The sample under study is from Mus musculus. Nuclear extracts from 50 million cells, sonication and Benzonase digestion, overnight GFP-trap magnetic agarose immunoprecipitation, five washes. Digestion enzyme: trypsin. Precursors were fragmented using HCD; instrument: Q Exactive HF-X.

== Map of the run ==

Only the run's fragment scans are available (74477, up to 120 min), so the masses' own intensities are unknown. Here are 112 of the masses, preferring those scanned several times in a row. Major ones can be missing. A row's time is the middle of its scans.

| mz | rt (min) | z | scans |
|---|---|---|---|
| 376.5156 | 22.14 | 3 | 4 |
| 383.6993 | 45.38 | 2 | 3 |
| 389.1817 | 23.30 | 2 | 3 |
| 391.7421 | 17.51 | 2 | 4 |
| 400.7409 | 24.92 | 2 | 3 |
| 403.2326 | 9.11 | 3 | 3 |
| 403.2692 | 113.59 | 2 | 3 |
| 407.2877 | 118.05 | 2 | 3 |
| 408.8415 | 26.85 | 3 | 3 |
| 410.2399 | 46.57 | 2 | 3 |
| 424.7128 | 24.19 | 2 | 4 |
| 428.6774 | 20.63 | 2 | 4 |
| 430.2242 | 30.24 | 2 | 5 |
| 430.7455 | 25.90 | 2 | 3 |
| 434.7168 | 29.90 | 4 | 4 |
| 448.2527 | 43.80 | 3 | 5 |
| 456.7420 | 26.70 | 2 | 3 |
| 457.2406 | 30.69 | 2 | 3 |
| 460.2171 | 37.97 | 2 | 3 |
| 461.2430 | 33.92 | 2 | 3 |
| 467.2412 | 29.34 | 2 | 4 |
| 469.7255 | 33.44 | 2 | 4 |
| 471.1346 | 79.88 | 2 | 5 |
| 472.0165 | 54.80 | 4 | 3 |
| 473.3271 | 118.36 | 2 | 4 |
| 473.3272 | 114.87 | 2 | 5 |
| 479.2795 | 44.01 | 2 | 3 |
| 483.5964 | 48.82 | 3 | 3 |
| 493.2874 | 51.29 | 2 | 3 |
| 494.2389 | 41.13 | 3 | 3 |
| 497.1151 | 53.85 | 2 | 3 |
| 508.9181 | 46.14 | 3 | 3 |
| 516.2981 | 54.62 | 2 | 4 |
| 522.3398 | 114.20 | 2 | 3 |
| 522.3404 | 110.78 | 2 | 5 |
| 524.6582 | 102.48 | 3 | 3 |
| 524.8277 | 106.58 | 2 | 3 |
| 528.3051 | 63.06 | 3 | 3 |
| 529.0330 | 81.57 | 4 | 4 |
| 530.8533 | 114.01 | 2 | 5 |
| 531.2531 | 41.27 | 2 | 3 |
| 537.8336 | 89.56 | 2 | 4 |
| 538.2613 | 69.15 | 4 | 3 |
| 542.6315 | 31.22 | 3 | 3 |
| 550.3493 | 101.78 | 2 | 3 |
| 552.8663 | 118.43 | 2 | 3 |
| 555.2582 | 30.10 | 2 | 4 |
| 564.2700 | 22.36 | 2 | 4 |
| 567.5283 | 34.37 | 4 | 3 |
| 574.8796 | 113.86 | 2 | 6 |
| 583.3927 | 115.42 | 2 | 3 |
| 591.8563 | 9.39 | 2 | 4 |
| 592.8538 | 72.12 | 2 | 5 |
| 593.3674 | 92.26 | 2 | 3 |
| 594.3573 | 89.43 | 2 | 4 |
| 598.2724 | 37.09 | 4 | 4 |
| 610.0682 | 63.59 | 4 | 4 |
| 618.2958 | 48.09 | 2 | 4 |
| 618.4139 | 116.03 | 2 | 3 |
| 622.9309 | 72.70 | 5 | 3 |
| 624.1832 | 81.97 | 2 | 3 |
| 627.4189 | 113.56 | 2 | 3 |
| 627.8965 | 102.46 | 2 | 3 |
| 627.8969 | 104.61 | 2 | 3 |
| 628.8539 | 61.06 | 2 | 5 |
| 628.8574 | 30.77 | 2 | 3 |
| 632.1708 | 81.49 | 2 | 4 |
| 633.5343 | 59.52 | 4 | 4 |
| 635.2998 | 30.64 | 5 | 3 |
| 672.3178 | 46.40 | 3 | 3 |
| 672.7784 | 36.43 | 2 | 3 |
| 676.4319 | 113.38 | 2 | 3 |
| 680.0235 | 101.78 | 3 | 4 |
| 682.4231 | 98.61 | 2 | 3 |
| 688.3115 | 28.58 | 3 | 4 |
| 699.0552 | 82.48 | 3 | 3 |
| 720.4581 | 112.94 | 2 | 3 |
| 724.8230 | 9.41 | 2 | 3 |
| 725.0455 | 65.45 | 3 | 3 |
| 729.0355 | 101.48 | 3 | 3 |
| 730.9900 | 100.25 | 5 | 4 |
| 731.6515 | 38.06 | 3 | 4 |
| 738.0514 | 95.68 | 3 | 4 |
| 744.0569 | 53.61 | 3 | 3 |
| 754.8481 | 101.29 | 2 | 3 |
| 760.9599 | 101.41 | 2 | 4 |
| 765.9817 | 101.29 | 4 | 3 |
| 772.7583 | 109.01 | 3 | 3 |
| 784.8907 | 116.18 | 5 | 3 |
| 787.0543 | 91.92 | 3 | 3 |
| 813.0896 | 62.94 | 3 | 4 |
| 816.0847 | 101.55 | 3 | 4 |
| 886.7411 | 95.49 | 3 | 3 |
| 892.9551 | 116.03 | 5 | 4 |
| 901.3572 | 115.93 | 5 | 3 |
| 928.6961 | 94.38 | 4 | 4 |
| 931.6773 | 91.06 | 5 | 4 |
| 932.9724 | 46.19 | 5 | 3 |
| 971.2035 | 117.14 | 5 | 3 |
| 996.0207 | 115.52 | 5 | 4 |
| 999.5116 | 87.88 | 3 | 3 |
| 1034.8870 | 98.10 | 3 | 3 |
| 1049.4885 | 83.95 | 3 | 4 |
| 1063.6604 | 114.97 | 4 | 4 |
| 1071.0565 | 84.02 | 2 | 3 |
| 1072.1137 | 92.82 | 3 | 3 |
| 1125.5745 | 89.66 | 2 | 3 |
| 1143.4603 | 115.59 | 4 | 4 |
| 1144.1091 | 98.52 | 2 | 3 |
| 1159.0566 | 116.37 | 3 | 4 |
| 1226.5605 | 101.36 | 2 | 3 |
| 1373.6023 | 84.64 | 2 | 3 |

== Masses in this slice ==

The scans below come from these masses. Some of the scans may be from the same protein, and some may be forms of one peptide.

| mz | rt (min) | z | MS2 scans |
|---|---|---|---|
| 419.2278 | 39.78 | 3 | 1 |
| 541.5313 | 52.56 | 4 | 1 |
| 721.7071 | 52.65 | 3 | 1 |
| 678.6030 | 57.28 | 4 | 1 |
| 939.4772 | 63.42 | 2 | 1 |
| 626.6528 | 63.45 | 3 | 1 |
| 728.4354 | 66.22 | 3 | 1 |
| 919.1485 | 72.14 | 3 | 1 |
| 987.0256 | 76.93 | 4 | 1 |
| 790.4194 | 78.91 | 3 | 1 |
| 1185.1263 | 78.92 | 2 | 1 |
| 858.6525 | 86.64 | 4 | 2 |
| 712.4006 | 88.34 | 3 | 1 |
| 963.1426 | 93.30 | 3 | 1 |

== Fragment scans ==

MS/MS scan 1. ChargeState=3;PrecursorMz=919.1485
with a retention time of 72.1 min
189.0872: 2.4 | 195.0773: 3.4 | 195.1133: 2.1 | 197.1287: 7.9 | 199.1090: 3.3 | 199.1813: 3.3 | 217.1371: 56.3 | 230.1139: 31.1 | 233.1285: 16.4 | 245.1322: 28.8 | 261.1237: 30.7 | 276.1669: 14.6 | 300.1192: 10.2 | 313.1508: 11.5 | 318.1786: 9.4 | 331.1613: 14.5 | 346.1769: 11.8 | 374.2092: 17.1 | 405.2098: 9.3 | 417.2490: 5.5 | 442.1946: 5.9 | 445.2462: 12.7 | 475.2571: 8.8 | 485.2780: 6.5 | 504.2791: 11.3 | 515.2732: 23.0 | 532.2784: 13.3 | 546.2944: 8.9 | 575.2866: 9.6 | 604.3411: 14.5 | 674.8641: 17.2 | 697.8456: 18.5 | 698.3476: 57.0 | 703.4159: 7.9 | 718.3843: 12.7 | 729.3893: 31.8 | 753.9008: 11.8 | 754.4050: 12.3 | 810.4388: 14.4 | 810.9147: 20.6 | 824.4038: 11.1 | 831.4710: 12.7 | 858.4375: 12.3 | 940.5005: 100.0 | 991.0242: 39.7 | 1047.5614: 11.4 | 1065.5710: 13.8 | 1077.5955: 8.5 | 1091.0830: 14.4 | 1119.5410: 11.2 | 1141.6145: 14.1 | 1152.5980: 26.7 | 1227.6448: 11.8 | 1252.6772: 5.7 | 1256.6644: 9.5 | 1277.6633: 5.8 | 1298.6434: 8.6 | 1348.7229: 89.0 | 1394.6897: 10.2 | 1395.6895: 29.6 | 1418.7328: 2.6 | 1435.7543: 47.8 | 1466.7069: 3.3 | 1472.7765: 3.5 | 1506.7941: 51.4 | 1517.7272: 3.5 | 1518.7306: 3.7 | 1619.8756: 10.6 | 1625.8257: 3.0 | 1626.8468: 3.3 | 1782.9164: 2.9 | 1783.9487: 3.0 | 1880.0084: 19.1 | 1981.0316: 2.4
Proposed peptide: MITQTSLTPYIASPVSAYQVAKETR
Estimated probability: 99%
Protein: RNA binding motif, single stranded interacting protein 1 (Rbms1, E9PZ21)
Peak assignments: int(TS) (189.0872); int(PV) (197.1287); int(TP) (199.1090); a2 (217.1371); int(TQ) (230.1139); int(PY-CO) (233.1285); b2 (245.1322); int(PY) (261.1237); y2 (276.1669); int(TQT-H2O) (313.1508); int(TQT) (331.1613); b3 (346.1769); int(PYI) (374.2092); y3 (405.2098); int(PYIA) (445.2462); int(LTPY) (475.2571); int(PYIAS) (532.2784); b5 (575.2866); y5 (604.3411); y12²⁺ (674.8641); y6 (703.4159); y13²⁺ (718.3843); y14²⁺ (753.9008); y14²⁺ iso1 (754.4050); y15²⁺ (810.4388); y7 (831.4710); b8-H2O (858.4375); y17²⁺ (940.5005); y18²⁺ (991.0242); y19²⁺ (1047.5614); y9 (1065.5710); y20²⁺ (1091.0830); b10-NH3 (1119.5410); y21²⁺ (1141.6145); y10 (1152.5980); y12 (1348.7229); y13-NH3 (1418.7328); y13 (1435.7543); y14 (1506.7941); y15 (1619.8756); y17 (1880.0084); y18 (1981.0316)
Likely interfering peptide: ESPGAPPAFASPPDPWGR (2+, m/z 918.44): b5 (442.1946); y4 (515.2732); y7 (824.4038); y13 (1394.6897)

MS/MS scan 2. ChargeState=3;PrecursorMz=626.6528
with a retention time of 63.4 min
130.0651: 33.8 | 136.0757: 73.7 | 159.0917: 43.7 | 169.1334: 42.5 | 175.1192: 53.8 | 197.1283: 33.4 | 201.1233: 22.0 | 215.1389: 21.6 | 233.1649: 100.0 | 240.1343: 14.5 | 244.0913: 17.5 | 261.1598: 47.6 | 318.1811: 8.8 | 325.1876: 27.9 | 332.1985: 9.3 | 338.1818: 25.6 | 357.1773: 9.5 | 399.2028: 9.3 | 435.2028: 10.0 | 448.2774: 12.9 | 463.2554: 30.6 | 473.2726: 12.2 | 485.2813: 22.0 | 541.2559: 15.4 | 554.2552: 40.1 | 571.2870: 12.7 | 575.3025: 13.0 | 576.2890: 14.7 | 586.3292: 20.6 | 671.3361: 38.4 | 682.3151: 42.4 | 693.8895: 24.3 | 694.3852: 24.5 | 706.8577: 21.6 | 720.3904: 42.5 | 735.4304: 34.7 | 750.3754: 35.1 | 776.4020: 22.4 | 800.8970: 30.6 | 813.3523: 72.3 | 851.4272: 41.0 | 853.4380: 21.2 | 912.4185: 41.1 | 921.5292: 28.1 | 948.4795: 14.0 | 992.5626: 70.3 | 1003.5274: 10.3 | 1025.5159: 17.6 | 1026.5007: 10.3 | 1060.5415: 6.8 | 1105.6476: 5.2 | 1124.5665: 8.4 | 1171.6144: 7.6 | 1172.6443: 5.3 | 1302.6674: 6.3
Proposed peptide: AAAPVQSEVLVMQSEYR
Estimated probability: 99%
Protein: Msx2-interacting protein (Spen, Q62504)
Peak assignments: Y immonium (136.0757); y1 (175.1192); int(AAP) (240.1343); int(PVQ) (325.1876); y2 (338.1818); int(PVQSE) (541.2559); y4 (554.2552); y5 (682.3151); y6 (813.3523); b9 (853.4380); y7 (912.4185); y8 (1025.5159); y9 (1124.5665)
Likely interfering peptide: FLASVSTVLTSK (2+, m/z 626.86): b2 (261.1598); b3 (332.1985); y4 (448.2774); y10 (992.5626); y11 (1105.6476)

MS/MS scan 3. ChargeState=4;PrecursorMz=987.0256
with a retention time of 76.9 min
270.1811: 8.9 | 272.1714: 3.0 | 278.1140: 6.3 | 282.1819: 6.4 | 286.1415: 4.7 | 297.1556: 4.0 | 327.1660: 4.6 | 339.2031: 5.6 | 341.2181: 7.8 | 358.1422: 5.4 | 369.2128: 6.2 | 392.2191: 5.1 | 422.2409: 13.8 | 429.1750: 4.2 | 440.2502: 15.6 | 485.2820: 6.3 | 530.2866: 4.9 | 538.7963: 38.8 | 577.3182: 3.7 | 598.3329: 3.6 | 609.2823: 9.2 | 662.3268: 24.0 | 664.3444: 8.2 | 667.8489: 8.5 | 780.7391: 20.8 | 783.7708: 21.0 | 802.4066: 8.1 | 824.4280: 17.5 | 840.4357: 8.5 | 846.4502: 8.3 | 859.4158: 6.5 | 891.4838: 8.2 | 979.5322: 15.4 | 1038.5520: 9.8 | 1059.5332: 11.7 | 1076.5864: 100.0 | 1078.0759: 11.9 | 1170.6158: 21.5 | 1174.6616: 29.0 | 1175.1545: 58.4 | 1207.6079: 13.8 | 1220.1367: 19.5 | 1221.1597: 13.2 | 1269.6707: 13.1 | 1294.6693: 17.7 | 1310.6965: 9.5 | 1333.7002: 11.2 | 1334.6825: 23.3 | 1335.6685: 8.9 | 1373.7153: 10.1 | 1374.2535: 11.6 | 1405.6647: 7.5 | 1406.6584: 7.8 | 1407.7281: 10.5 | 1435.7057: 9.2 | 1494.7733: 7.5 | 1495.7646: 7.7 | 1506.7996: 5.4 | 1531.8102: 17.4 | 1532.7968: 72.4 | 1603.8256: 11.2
Proposed peptide: HYLHIIESKPLYPVIYDSNGVVLSMPPIINGNHSK
Estimated probability: 60%
Protein: Phenylalanine--tRNA ligase beta subunit (Farsb, Q9WUA2), if the peptide is right
Peak assignments: int(IIN) (341.2181); y10-NH3²⁺ (530.2866); y10²⁺ (538.7963); b5 (664.3444); b20³⁺ (780.7391); y9 (979.5322); y10 (1076.5864); b20²⁺ (1170.6158); y11 (1207.6079); b21²⁺ (1220.1367); b22²⁺ (1269.6707); y12 (1294.6693); y13 (1407.7281); y14 (1506.7996)

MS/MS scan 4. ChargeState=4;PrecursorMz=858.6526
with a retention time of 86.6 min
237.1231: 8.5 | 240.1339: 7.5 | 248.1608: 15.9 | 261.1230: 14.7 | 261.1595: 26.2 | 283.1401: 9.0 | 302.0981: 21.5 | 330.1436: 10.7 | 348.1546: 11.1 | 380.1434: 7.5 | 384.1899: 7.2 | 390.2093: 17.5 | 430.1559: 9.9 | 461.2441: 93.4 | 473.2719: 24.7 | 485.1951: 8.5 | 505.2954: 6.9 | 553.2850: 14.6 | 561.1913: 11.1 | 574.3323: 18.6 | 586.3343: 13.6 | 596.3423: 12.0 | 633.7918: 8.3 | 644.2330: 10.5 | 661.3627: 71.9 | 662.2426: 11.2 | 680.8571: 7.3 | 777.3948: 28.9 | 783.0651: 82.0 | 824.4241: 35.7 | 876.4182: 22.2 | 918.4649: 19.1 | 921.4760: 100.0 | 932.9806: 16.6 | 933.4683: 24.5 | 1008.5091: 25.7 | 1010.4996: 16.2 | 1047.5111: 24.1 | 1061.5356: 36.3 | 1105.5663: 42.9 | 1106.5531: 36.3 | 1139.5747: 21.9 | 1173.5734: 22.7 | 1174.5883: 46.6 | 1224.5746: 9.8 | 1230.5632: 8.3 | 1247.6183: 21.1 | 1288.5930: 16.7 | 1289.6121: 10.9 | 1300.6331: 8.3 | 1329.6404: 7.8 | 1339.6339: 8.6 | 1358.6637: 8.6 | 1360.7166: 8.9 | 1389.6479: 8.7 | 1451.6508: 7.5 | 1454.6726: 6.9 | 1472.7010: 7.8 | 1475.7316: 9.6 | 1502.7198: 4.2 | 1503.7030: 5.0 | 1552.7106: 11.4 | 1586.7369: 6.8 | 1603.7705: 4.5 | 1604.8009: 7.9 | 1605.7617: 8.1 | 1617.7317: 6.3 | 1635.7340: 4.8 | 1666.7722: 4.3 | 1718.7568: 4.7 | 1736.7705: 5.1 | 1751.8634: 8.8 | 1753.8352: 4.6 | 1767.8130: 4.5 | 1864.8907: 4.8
Proposed peptide: DGEAGMTLTYDPTTAALHNGFYPSPYSIATNR
Estimated probability: 90%
Protein: RNA binding motif, single stranded interacting protein 1 (Rbms1, E9PZ21)
Peak assignments: b3 (302.0981); int(YPS-H2O) (330.1436); int(YPS) (348.1546); int(TYD) (380.1434); y3 (390.2093); b5 (430.1559); y4 (461.2441); y10²⁺ (553.2850); b6 (561.1913); y5 (574.3323); b7-H2O (644.2330); y6 (661.3627); b7 (662.2426); y7 (824.4241); y8 (921.4760); y9 (1008.5091); y10 (1105.5663); y21²⁺ (1139.5747); y13 (1472.7010)
Likely interfering peptide: LLPQGTVIFEDISIEHFEGTVTK (3+, m/z 858.46): y2 (248.1608); y5 (505.2954); y8 (918.4649); y9 (1047.5111); y11 (1247.6183); y12 (1360.7166); y13 (1475.7316)

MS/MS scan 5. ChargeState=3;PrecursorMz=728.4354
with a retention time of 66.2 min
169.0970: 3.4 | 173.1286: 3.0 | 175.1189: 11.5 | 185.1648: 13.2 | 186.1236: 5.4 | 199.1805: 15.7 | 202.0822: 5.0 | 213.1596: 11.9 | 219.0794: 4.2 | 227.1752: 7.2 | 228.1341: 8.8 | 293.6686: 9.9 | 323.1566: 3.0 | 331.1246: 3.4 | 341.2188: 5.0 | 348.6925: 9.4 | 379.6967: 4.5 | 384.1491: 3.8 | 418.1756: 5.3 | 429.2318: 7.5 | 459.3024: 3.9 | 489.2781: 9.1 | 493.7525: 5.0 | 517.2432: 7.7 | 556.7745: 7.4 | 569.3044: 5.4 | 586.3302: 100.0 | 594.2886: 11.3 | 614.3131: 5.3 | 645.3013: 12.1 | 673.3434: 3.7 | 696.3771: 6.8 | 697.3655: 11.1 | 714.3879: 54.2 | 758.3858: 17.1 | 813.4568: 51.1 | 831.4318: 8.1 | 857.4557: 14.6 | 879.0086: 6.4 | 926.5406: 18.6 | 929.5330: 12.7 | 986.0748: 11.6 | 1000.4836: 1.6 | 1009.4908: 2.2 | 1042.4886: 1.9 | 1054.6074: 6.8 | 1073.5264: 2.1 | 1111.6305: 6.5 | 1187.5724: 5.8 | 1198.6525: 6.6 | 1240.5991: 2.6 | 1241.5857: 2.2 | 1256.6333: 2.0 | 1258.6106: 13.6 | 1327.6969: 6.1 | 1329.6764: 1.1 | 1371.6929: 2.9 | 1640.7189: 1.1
Proposed peptide: LVITEETAKVRPFAVAAVLR
Estimated probability: 90%
Protein: Phenylalanine--tRNA ligase beta subunit (Farsb, Q9WUA2)
Peak assignments: y1 (175.1189); a2 (185.1648); b2 (213.1596); b8 (857.4557); y16²⁺ (879.0086); y9-NH3 (926.5406); y17²⁺ (929.5330); y18²⁺ (986.0748)

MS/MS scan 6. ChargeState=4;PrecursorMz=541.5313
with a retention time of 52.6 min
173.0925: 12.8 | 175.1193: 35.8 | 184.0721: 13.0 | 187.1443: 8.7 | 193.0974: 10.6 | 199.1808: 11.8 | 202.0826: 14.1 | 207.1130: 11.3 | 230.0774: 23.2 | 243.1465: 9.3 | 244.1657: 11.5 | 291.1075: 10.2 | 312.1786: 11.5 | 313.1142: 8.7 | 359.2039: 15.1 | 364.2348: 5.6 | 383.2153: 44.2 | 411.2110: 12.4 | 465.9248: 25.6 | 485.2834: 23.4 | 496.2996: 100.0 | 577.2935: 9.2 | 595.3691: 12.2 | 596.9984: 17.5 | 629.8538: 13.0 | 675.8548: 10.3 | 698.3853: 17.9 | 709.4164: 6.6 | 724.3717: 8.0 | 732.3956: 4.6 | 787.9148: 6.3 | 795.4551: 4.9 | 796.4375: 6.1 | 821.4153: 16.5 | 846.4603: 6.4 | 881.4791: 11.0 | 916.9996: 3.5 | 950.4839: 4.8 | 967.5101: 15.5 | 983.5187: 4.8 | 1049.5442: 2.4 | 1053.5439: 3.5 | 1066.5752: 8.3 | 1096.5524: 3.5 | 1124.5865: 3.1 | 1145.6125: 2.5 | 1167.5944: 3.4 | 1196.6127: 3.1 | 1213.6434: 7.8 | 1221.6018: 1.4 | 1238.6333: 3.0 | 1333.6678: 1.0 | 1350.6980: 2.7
Proposed peptide: NDTAAVQLHFVSGNNVLAHR
Estimated probability: 99%
Protein: Msx2-interacting protein (Spen, Q62504)
Peak assignments: int(TA) (173.0925); y1 (175.1193); a2 (202.0826); b2 (230.0774); y2 (312.1786); b3-H2O (313.1142); y3 (383.2153); y4 (496.2996); y5 (595.3691); y12²⁺ (675.8548); y6 (709.4164); y13²⁺ (732.3956); y14-NH3²⁺ (787.9148); y16²⁺ (881.4791); y17²⁺ (916.9996); y9 (967.5101); y10-NH3 (1049.5442); y10 (1066.5752); b11 (1196.6127); y11 (1213.6434); y12-NH3 (1333.6678); y12 (1350.6980)

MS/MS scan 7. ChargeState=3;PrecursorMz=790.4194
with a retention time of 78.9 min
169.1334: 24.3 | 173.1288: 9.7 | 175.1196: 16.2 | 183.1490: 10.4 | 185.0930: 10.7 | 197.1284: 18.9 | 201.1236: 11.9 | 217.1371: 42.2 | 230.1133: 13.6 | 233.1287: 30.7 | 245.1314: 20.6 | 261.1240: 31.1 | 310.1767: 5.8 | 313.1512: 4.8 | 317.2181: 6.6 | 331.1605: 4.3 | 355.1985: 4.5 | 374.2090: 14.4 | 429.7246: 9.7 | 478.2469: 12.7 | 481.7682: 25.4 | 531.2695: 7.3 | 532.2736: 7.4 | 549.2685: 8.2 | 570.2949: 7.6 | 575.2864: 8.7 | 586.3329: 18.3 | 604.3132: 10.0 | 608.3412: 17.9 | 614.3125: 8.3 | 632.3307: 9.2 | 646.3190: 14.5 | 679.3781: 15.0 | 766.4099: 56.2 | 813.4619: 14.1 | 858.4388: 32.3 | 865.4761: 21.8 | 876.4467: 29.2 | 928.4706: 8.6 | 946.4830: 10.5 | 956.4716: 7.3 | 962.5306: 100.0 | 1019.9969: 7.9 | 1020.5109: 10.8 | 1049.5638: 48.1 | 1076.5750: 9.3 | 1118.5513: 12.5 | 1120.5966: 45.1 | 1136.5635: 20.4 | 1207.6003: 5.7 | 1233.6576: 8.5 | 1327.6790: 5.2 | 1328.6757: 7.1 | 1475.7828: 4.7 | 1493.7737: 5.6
Against scan 1, the neutral mass is about 386.19 Da lighter. The peaks in common include scan 1's b2 and b5. Moved by the same mass, divided by the ion's charge: that scan's y9 to 679.3781 (y6 here), y10 to 766.4099 (y7 here), y12 to 962.5306 (y9 here), y12²⁺ to 481.7682 (y9²⁺ here), y13 to 1049.5638 (y10 here).
Proposed peptide: MITQTSLTPYIASPVSAYQVAK
Estimated probability: 99%
Protein: RNA binding motif, single stranded interacting protein 1 (Rbms1, E9PZ21)
Peak assignments: int(PV-CO) (169.1334); int(SP) (185.0930); int(PV) (197.1284); y2-NH3 (201.1236); a2 (217.1371); int(TQ) (230.1133); int(PY-CO) (233.1287); b2 (245.1314); int(PY) (261.1240); int(TQT-H2O) (313.1512); y3 (317.2181); int(TQT) (331.1605); int(ASPV) (355.1985); int(PYI) (374.2090); y9²⁺ (481.7682); int(PYIAS) (532.2736); b5 (575.2864); y5 (608.3412); int(PVSAYQ) (646.3190); y6 (679.3781); y7 (766.4099); b8-H2O (858.4388); y8 (865.4761); b8 (876.4467); b9-NH3 (956.4716); y9 (962.5306); y10 (1049.5638); b10-H2O (1118.5513); y11 (1120.5966); b10 (1136.5635); y14-H2O (1475.7828)

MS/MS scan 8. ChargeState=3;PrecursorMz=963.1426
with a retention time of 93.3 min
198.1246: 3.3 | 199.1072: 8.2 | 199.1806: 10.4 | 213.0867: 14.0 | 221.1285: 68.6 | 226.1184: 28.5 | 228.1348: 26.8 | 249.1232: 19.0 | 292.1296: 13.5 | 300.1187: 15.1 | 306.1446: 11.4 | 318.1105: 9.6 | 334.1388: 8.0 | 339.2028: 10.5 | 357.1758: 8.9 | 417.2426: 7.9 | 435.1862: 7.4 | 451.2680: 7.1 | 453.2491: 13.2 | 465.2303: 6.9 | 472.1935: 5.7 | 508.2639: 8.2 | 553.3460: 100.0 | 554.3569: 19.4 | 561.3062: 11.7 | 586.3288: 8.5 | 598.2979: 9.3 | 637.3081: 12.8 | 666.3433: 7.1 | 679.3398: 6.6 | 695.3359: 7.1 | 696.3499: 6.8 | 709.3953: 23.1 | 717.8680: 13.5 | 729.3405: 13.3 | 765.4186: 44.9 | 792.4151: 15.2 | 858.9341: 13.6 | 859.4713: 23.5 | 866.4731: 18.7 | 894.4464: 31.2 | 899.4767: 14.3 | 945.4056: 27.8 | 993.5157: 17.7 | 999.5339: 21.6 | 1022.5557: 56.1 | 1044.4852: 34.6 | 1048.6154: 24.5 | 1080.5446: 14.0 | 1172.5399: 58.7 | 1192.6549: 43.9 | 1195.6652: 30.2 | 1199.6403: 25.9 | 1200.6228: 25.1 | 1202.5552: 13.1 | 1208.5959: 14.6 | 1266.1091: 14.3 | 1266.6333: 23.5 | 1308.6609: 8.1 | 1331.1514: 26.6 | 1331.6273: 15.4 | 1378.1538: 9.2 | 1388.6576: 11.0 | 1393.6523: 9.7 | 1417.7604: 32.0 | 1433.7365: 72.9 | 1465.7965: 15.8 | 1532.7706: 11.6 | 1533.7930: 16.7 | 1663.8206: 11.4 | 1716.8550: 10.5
Proposed peptide: INEDQEEEAVFREVVSFTPDPLPAR
Estimated probability: 90%
Protein: Cytosolic endo-beta-N-acetylglucosaminidase (Engase, Q8BX80)
Peak assignments: b2 (228.1348); b3 (357.1758); y5 (553.3460); y7 (765.4186); y14²⁺ (792.4151); y8 (866.4731); y11 (1199.6403); y21²⁺ (1208.5959); y22²⁺ (1266.1091)
Likely interfering peptide: TFGEMADAFKSDYFNMPVHMVPTELVEKEFWR (4+, m/z 963.71): b2 (249.1232); b3 (306.1446); b4 (435.1862); y3 (508.2639); y4 (637.3081); y6 (894.4464); y7 (993.5157); y11 (1433.7365)

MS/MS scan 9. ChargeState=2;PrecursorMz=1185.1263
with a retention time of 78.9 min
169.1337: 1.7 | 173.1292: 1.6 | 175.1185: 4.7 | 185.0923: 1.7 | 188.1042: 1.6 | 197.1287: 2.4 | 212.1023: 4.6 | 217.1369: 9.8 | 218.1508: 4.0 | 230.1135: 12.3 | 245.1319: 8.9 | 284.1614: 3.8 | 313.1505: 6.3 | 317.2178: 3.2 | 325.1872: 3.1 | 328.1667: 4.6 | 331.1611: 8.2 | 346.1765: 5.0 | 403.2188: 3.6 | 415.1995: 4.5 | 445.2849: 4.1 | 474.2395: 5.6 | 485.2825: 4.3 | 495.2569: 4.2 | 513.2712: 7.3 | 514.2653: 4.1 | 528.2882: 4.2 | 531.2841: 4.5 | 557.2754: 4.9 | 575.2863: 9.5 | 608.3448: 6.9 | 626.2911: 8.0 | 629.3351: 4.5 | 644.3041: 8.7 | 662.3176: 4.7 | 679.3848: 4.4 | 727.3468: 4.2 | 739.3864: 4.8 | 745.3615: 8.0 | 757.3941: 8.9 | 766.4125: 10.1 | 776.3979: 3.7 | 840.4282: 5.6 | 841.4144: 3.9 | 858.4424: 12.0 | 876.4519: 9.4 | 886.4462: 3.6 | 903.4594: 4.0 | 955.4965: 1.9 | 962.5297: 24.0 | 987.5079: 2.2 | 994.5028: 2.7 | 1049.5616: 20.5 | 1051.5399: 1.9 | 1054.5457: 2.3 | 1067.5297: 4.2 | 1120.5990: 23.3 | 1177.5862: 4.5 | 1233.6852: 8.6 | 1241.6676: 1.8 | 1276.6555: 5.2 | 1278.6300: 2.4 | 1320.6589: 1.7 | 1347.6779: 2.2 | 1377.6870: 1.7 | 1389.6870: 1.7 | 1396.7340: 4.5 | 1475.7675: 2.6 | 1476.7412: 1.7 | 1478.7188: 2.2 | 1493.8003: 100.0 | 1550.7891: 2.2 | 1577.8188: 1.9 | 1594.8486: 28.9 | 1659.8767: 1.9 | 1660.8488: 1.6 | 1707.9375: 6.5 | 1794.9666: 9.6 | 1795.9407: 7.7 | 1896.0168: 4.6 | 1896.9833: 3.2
Same neutral mass as scan 7, in a different charge state and at about the same time. The peaks in common include that scan's b8, y3, y5, y6, y7, y9, y10 and y11.
Proposed peptide: MITQTSLTPYIASPVSAYQVAK
Estimated probability: 99%
Protein: RNA binding motif, single stranded interacting protein 1 (Rbms1, E9PZ21)
Peak assignments: int(PV-CO) (169.1337); int(SP) (185.0923); int(PV) (197.1287); int(TQ-H2O) (212.1023); a2 (217.1369); y2 (218.1508); int(TQ) (230.1135); b2 (245.1319); int(SPV) (284.1614); int(TQT-H2O) (313.1505); y3 (317.2178); b3-H2O (328.1667); int(TQT) (331.1611); b3 (346.1765); int(TSLT) (403.2188); b4 (474.2395); b5-H2O (557.2754); b5 (575.2863); y5 (608.3448); b6-H2O (644.3041); b6 (662.3176); y6 (679.3848); b7-H2O (757.3941); y7 (766.4125); b8-H2O (858.4424); b8 (876.4519); b9-H2O (955.4965); y9 (962.5297); y10 (1049.5616); y20-NH3²⁺ (1054.5457); y11 (1120.5990); y12 (1233.6852); y13 (1396.7340); y14 (1493.8003); y15-NH3 (1577.8188); y15 (1594.8486); y16 (1707.9375); y17 (1794.9666); y18 (1896.0168)

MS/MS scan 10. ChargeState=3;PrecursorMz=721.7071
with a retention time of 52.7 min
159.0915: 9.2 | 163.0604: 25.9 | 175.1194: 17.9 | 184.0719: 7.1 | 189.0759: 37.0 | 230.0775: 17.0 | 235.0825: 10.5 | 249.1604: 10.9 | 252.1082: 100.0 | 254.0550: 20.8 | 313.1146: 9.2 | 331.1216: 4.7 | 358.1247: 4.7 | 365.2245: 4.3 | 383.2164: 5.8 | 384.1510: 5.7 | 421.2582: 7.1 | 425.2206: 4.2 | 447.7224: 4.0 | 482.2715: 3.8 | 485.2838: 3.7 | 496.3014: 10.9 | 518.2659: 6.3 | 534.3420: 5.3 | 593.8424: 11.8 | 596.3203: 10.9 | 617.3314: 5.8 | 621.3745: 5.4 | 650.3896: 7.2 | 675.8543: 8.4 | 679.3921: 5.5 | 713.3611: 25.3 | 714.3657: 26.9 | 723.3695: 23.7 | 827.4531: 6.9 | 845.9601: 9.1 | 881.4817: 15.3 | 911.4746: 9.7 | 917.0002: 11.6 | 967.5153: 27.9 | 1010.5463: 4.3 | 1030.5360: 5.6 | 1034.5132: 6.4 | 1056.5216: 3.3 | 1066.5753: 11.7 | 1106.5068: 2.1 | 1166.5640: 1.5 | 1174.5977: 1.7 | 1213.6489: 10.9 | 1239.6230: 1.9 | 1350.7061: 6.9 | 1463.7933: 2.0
The same neutral mass as scan 6, at another charge and at about the same time. The peaks in common include scan 6's y4, y9, y10, y11, y12, y12²⁺, y16²⁺ and y17²⁺.
Proposed peptide: NDTAAVQLHFVSGNNVLAHR
Estimated probability: 99%
Protein: Msx2-interacting protein (Spen, Q62504)
Peak assignments: y1 (175.1194); b2 (230.0775); b3-H2O (313.1146); b3 (331.1216); y3 (383.2164); b4-H2O (384.1510); int(VLAH) (421.2582); y4 (496.3014); y12²⁺ (675.8543); y15²⁺ (845.9601); y16²⁺ (881.4817); y17²⁺ (917.0002); y9 (967.5153); y10 (1066.5753); y11 (1213.6489); y12 (1350.7061); y13 (1463.7933)

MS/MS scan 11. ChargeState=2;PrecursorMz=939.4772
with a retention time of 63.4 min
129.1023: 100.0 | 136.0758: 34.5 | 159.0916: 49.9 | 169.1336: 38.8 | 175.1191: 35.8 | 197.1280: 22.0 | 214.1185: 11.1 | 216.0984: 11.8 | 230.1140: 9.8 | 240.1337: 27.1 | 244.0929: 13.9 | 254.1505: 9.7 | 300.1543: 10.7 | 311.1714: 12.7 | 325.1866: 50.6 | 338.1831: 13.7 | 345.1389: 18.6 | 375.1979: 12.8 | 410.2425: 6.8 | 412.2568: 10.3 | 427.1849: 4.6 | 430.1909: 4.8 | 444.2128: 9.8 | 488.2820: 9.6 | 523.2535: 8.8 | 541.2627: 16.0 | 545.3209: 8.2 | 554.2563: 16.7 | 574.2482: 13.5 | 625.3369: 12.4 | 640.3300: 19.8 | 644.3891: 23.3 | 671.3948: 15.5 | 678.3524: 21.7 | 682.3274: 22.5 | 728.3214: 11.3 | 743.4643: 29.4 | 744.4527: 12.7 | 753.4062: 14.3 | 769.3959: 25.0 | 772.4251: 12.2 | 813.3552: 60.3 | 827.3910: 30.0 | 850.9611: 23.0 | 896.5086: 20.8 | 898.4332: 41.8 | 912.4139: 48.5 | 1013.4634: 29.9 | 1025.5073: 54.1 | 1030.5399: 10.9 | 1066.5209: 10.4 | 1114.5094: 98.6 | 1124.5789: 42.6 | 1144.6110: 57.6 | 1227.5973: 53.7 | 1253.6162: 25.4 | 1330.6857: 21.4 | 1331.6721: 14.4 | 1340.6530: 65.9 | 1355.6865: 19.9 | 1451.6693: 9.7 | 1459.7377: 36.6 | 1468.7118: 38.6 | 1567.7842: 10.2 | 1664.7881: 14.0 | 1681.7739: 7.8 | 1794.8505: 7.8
Same neutral mass as scan 2, in a different charge state and at about the same time. Shared peaks include scan 2's y1, y2, y4, y6, y7, y8 and y9.
Proposed peptide: AAAPVQSEVLVMQSEYR
Estimated probability: 99%
Protein: Msx2-interacting protein (Spen, Q62504)
Peak assignments: Y immonium (136.0758); y1 (175.1191); b3 (214.1185); int(AAP) (240.1337); b4 (311.1714); int(PVQ) (325.1866); y2 (338.1831); int(QSE) (345.1389); b5 (410.2425); int(VQSE) (444.2128); int(PVQSE) (541.2627); y4 (554.2563); b7 (625.3369); int(PVQSEV) (640.3300); y6 (813.3552); y7 (912.4139); y8 (1025.5073); y9 (1124.5789); y10 (1253.6162); y11 (1340.6530); y12-NH3 (1451.6693); y12 (1468.7118); y13 (1567.7842)

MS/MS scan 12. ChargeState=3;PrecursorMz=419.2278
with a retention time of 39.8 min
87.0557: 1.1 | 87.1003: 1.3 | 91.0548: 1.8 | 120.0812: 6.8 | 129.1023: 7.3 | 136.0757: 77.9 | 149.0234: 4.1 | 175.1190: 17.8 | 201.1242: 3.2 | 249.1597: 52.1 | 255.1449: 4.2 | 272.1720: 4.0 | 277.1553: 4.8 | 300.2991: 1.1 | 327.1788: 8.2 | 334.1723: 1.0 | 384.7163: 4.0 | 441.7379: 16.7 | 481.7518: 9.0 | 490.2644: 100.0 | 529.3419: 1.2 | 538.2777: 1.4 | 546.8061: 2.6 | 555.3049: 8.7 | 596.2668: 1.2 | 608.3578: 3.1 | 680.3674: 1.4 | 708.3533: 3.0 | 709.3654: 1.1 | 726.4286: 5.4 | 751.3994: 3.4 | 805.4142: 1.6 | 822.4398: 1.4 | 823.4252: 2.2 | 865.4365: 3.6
Proposed peptide: YIPNGRPWPR
Estimated probability: 99%
Protein: RNA binding motif, single stranded interacting protein 1 (Rbms1, E9PZ21)
Peak assignments: N immonium (87.0557); Y immonium (136.0757); y1 (175.1190); a2 (249.1597); y2-NH3 (255.1449); y2 (272.1720); b2 (277.1553); y8³⁺ (327.1788); y6²⁺ (384.7163); y7²⁺ (441.7379); y8-NH3²⁺ (481.7518); y8²⁺ (490.2644); y4-NH3 (538.2777); y9²⁺ (546.8061); y4 (555.3049); int(PNGRPW) (708.3533); y6-NH3 (751.3994); y7-NH3 (865.4365)

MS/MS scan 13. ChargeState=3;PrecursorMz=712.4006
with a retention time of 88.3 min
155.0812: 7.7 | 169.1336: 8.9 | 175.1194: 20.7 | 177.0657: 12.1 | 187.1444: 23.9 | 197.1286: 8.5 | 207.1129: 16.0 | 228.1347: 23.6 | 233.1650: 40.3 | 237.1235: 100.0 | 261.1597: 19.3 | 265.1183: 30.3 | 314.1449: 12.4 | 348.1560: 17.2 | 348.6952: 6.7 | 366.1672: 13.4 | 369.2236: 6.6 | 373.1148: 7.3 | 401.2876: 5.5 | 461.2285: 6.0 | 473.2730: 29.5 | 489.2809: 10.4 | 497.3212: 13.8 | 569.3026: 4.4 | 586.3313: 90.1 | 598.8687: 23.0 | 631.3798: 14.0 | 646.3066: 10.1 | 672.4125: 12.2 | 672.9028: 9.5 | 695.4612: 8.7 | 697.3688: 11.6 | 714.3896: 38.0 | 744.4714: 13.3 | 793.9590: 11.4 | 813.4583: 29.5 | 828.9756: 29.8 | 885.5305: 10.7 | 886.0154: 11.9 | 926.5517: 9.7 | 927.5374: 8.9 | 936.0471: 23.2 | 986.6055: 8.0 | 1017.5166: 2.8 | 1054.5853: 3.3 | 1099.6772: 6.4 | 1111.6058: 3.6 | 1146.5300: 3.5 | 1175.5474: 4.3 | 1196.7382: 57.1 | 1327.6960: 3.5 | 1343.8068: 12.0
Proposed peptide: TYTIANQFPLNKLTELLR
Estimated probability: 99%
Protein: Phenylalanine--tRNA ligase beta subunit (Farsb, Q9WUA2)
Peak assignments: y1 (175.1194); int(LN) (228.1347); a2 (237.1235); b2 (265.1183); int(ANQ) (314.1449); b3-H2O (348.1560); b3 (366.1672); y3 (401.2876); y10²⁺ (598.8687); y5 (631.3798); y11²⁺ (672.4125); y6 (744.4714); y14²⁺ (828.9756); y15²⁺ (885.5305); y16-NH3²⁺ (927.5374); y16²⁺ (936.0471); y8 (986.6055); y9 (1099.6772); y10 (1196.7382); y11 (1343.8068)

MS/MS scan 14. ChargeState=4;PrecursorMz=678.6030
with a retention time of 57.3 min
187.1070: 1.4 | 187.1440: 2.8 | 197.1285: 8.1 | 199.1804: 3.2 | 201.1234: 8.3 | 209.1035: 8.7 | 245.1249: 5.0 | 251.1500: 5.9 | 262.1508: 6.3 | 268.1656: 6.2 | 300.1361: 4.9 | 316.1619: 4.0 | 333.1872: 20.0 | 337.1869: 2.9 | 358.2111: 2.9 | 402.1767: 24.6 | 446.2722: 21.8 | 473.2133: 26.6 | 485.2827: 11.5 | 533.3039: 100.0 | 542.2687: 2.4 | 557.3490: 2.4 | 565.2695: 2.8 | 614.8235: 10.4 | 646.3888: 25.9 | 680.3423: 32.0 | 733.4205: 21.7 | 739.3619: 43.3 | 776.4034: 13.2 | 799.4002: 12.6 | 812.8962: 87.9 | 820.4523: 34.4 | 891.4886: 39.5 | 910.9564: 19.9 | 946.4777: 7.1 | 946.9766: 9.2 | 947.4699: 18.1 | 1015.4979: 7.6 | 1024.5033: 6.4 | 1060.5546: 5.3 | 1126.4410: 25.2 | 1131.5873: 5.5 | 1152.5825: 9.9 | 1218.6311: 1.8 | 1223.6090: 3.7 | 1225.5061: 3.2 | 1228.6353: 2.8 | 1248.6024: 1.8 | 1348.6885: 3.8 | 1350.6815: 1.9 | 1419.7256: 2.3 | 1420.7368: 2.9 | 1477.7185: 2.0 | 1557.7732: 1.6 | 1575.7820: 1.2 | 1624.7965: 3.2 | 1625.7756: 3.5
Proposed peptide: TYHAPAQQLTHTQFPVASSISLASR
Estimated probability: 99%
Protein: Msx2-interacting protein (Spen, Q62504)
Peak assignments: int(PV) (197.1285); int(SI) (201.1234); int(HA) (209.1035); y2-NH3 (245.1249); y2 (262.1508); int(PVA) (268.1656); y3-NH3 (316.1619); y3 (333.1872); y7-H2O²⁺ (358.2111); b3 (402.1767); y4 (446.2722); b4 (473.2133); y5 (533.3039); b14³⁺ (542.2687); y6 (646.3888); y7 (733.4205); b13²⁺ (739.3619); b14²⁺ (812.8962); y8 (820.4523); y9 (891.4886); b16²⁺ (910.9564); b17²⁺ (946.4777); b17²⁺ iso1 (946.9766); b17²⁺ iso2 (947.4699); b19-H2O²⁺ (1024.5033); b11 (1248.6024); b13 (1477.7185); b14 (1624.7965)

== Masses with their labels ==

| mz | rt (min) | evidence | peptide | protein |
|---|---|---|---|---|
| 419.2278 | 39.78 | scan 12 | YIPNGRPWPR | Rbms1 |
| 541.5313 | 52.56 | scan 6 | NDTAAVQLHFVSGNNVLAHR | Spen |
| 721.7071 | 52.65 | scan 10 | NDTAAVQLHFVSGNNVLAHR | Spen |
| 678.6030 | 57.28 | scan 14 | TYHAPAQQLTHTQFPVASSISLASR | Spen |
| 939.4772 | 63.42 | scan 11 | AAAPVQSEVLVMQSEYR | Spen |
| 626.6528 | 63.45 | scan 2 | AAAPVQSEVLVMQSEYR | Spen |
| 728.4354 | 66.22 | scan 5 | LVITEETAKVRPFAVAAVLR | Farsb |
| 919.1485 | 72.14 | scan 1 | MITQTSLTPYIASPVSAYQVAKETR | Rbms1 |
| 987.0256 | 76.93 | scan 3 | HYLHIIESKPLYPVIYDSNGVVLSMPPIINGNHSK (uncertain) | Farsb, if the peptide is right |
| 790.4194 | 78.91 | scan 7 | MITQTSLTPYIASPVSAYQVAK | Rbms1 |
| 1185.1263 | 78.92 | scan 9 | MITQTSLTPYIASPVSAYQVAK | Rbms1 |
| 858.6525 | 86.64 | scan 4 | DGEAGMTLTYDPTTAALHNGFYPSPYSIATNR | Rbms1 |
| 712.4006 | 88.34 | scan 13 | TYTIANQFPLNKLTELLR | Farsb |
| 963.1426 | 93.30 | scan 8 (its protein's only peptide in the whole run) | INEDQEEEAVFREVVSFTPDPLPAR | Engase (rests on one peptide) |

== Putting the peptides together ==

- Scans 1, 4, 7, 9 and 12: 4 peptides of RNA binding motif, single stranded interacting protein 1 (Rbms1, E9PZ21). These scans cover residues 235-301 of its 417 residues.
- Scans 2, 6, 10, 11 and 14: 3 peptides of Msx2-interacting protein (Spen, Q62504). These scans cover residues 3144-3160, 3286-3310 and 3497-3516 of its 3644 residues.
- Scans 5 and 13: 2 peptides of Phenylalanine--tRNA ligase beta subunit (Farsb, Q9WUA2). These scans cover residues 108-127 and 384-401 of its 589 residues. Scan 3 may belong here too.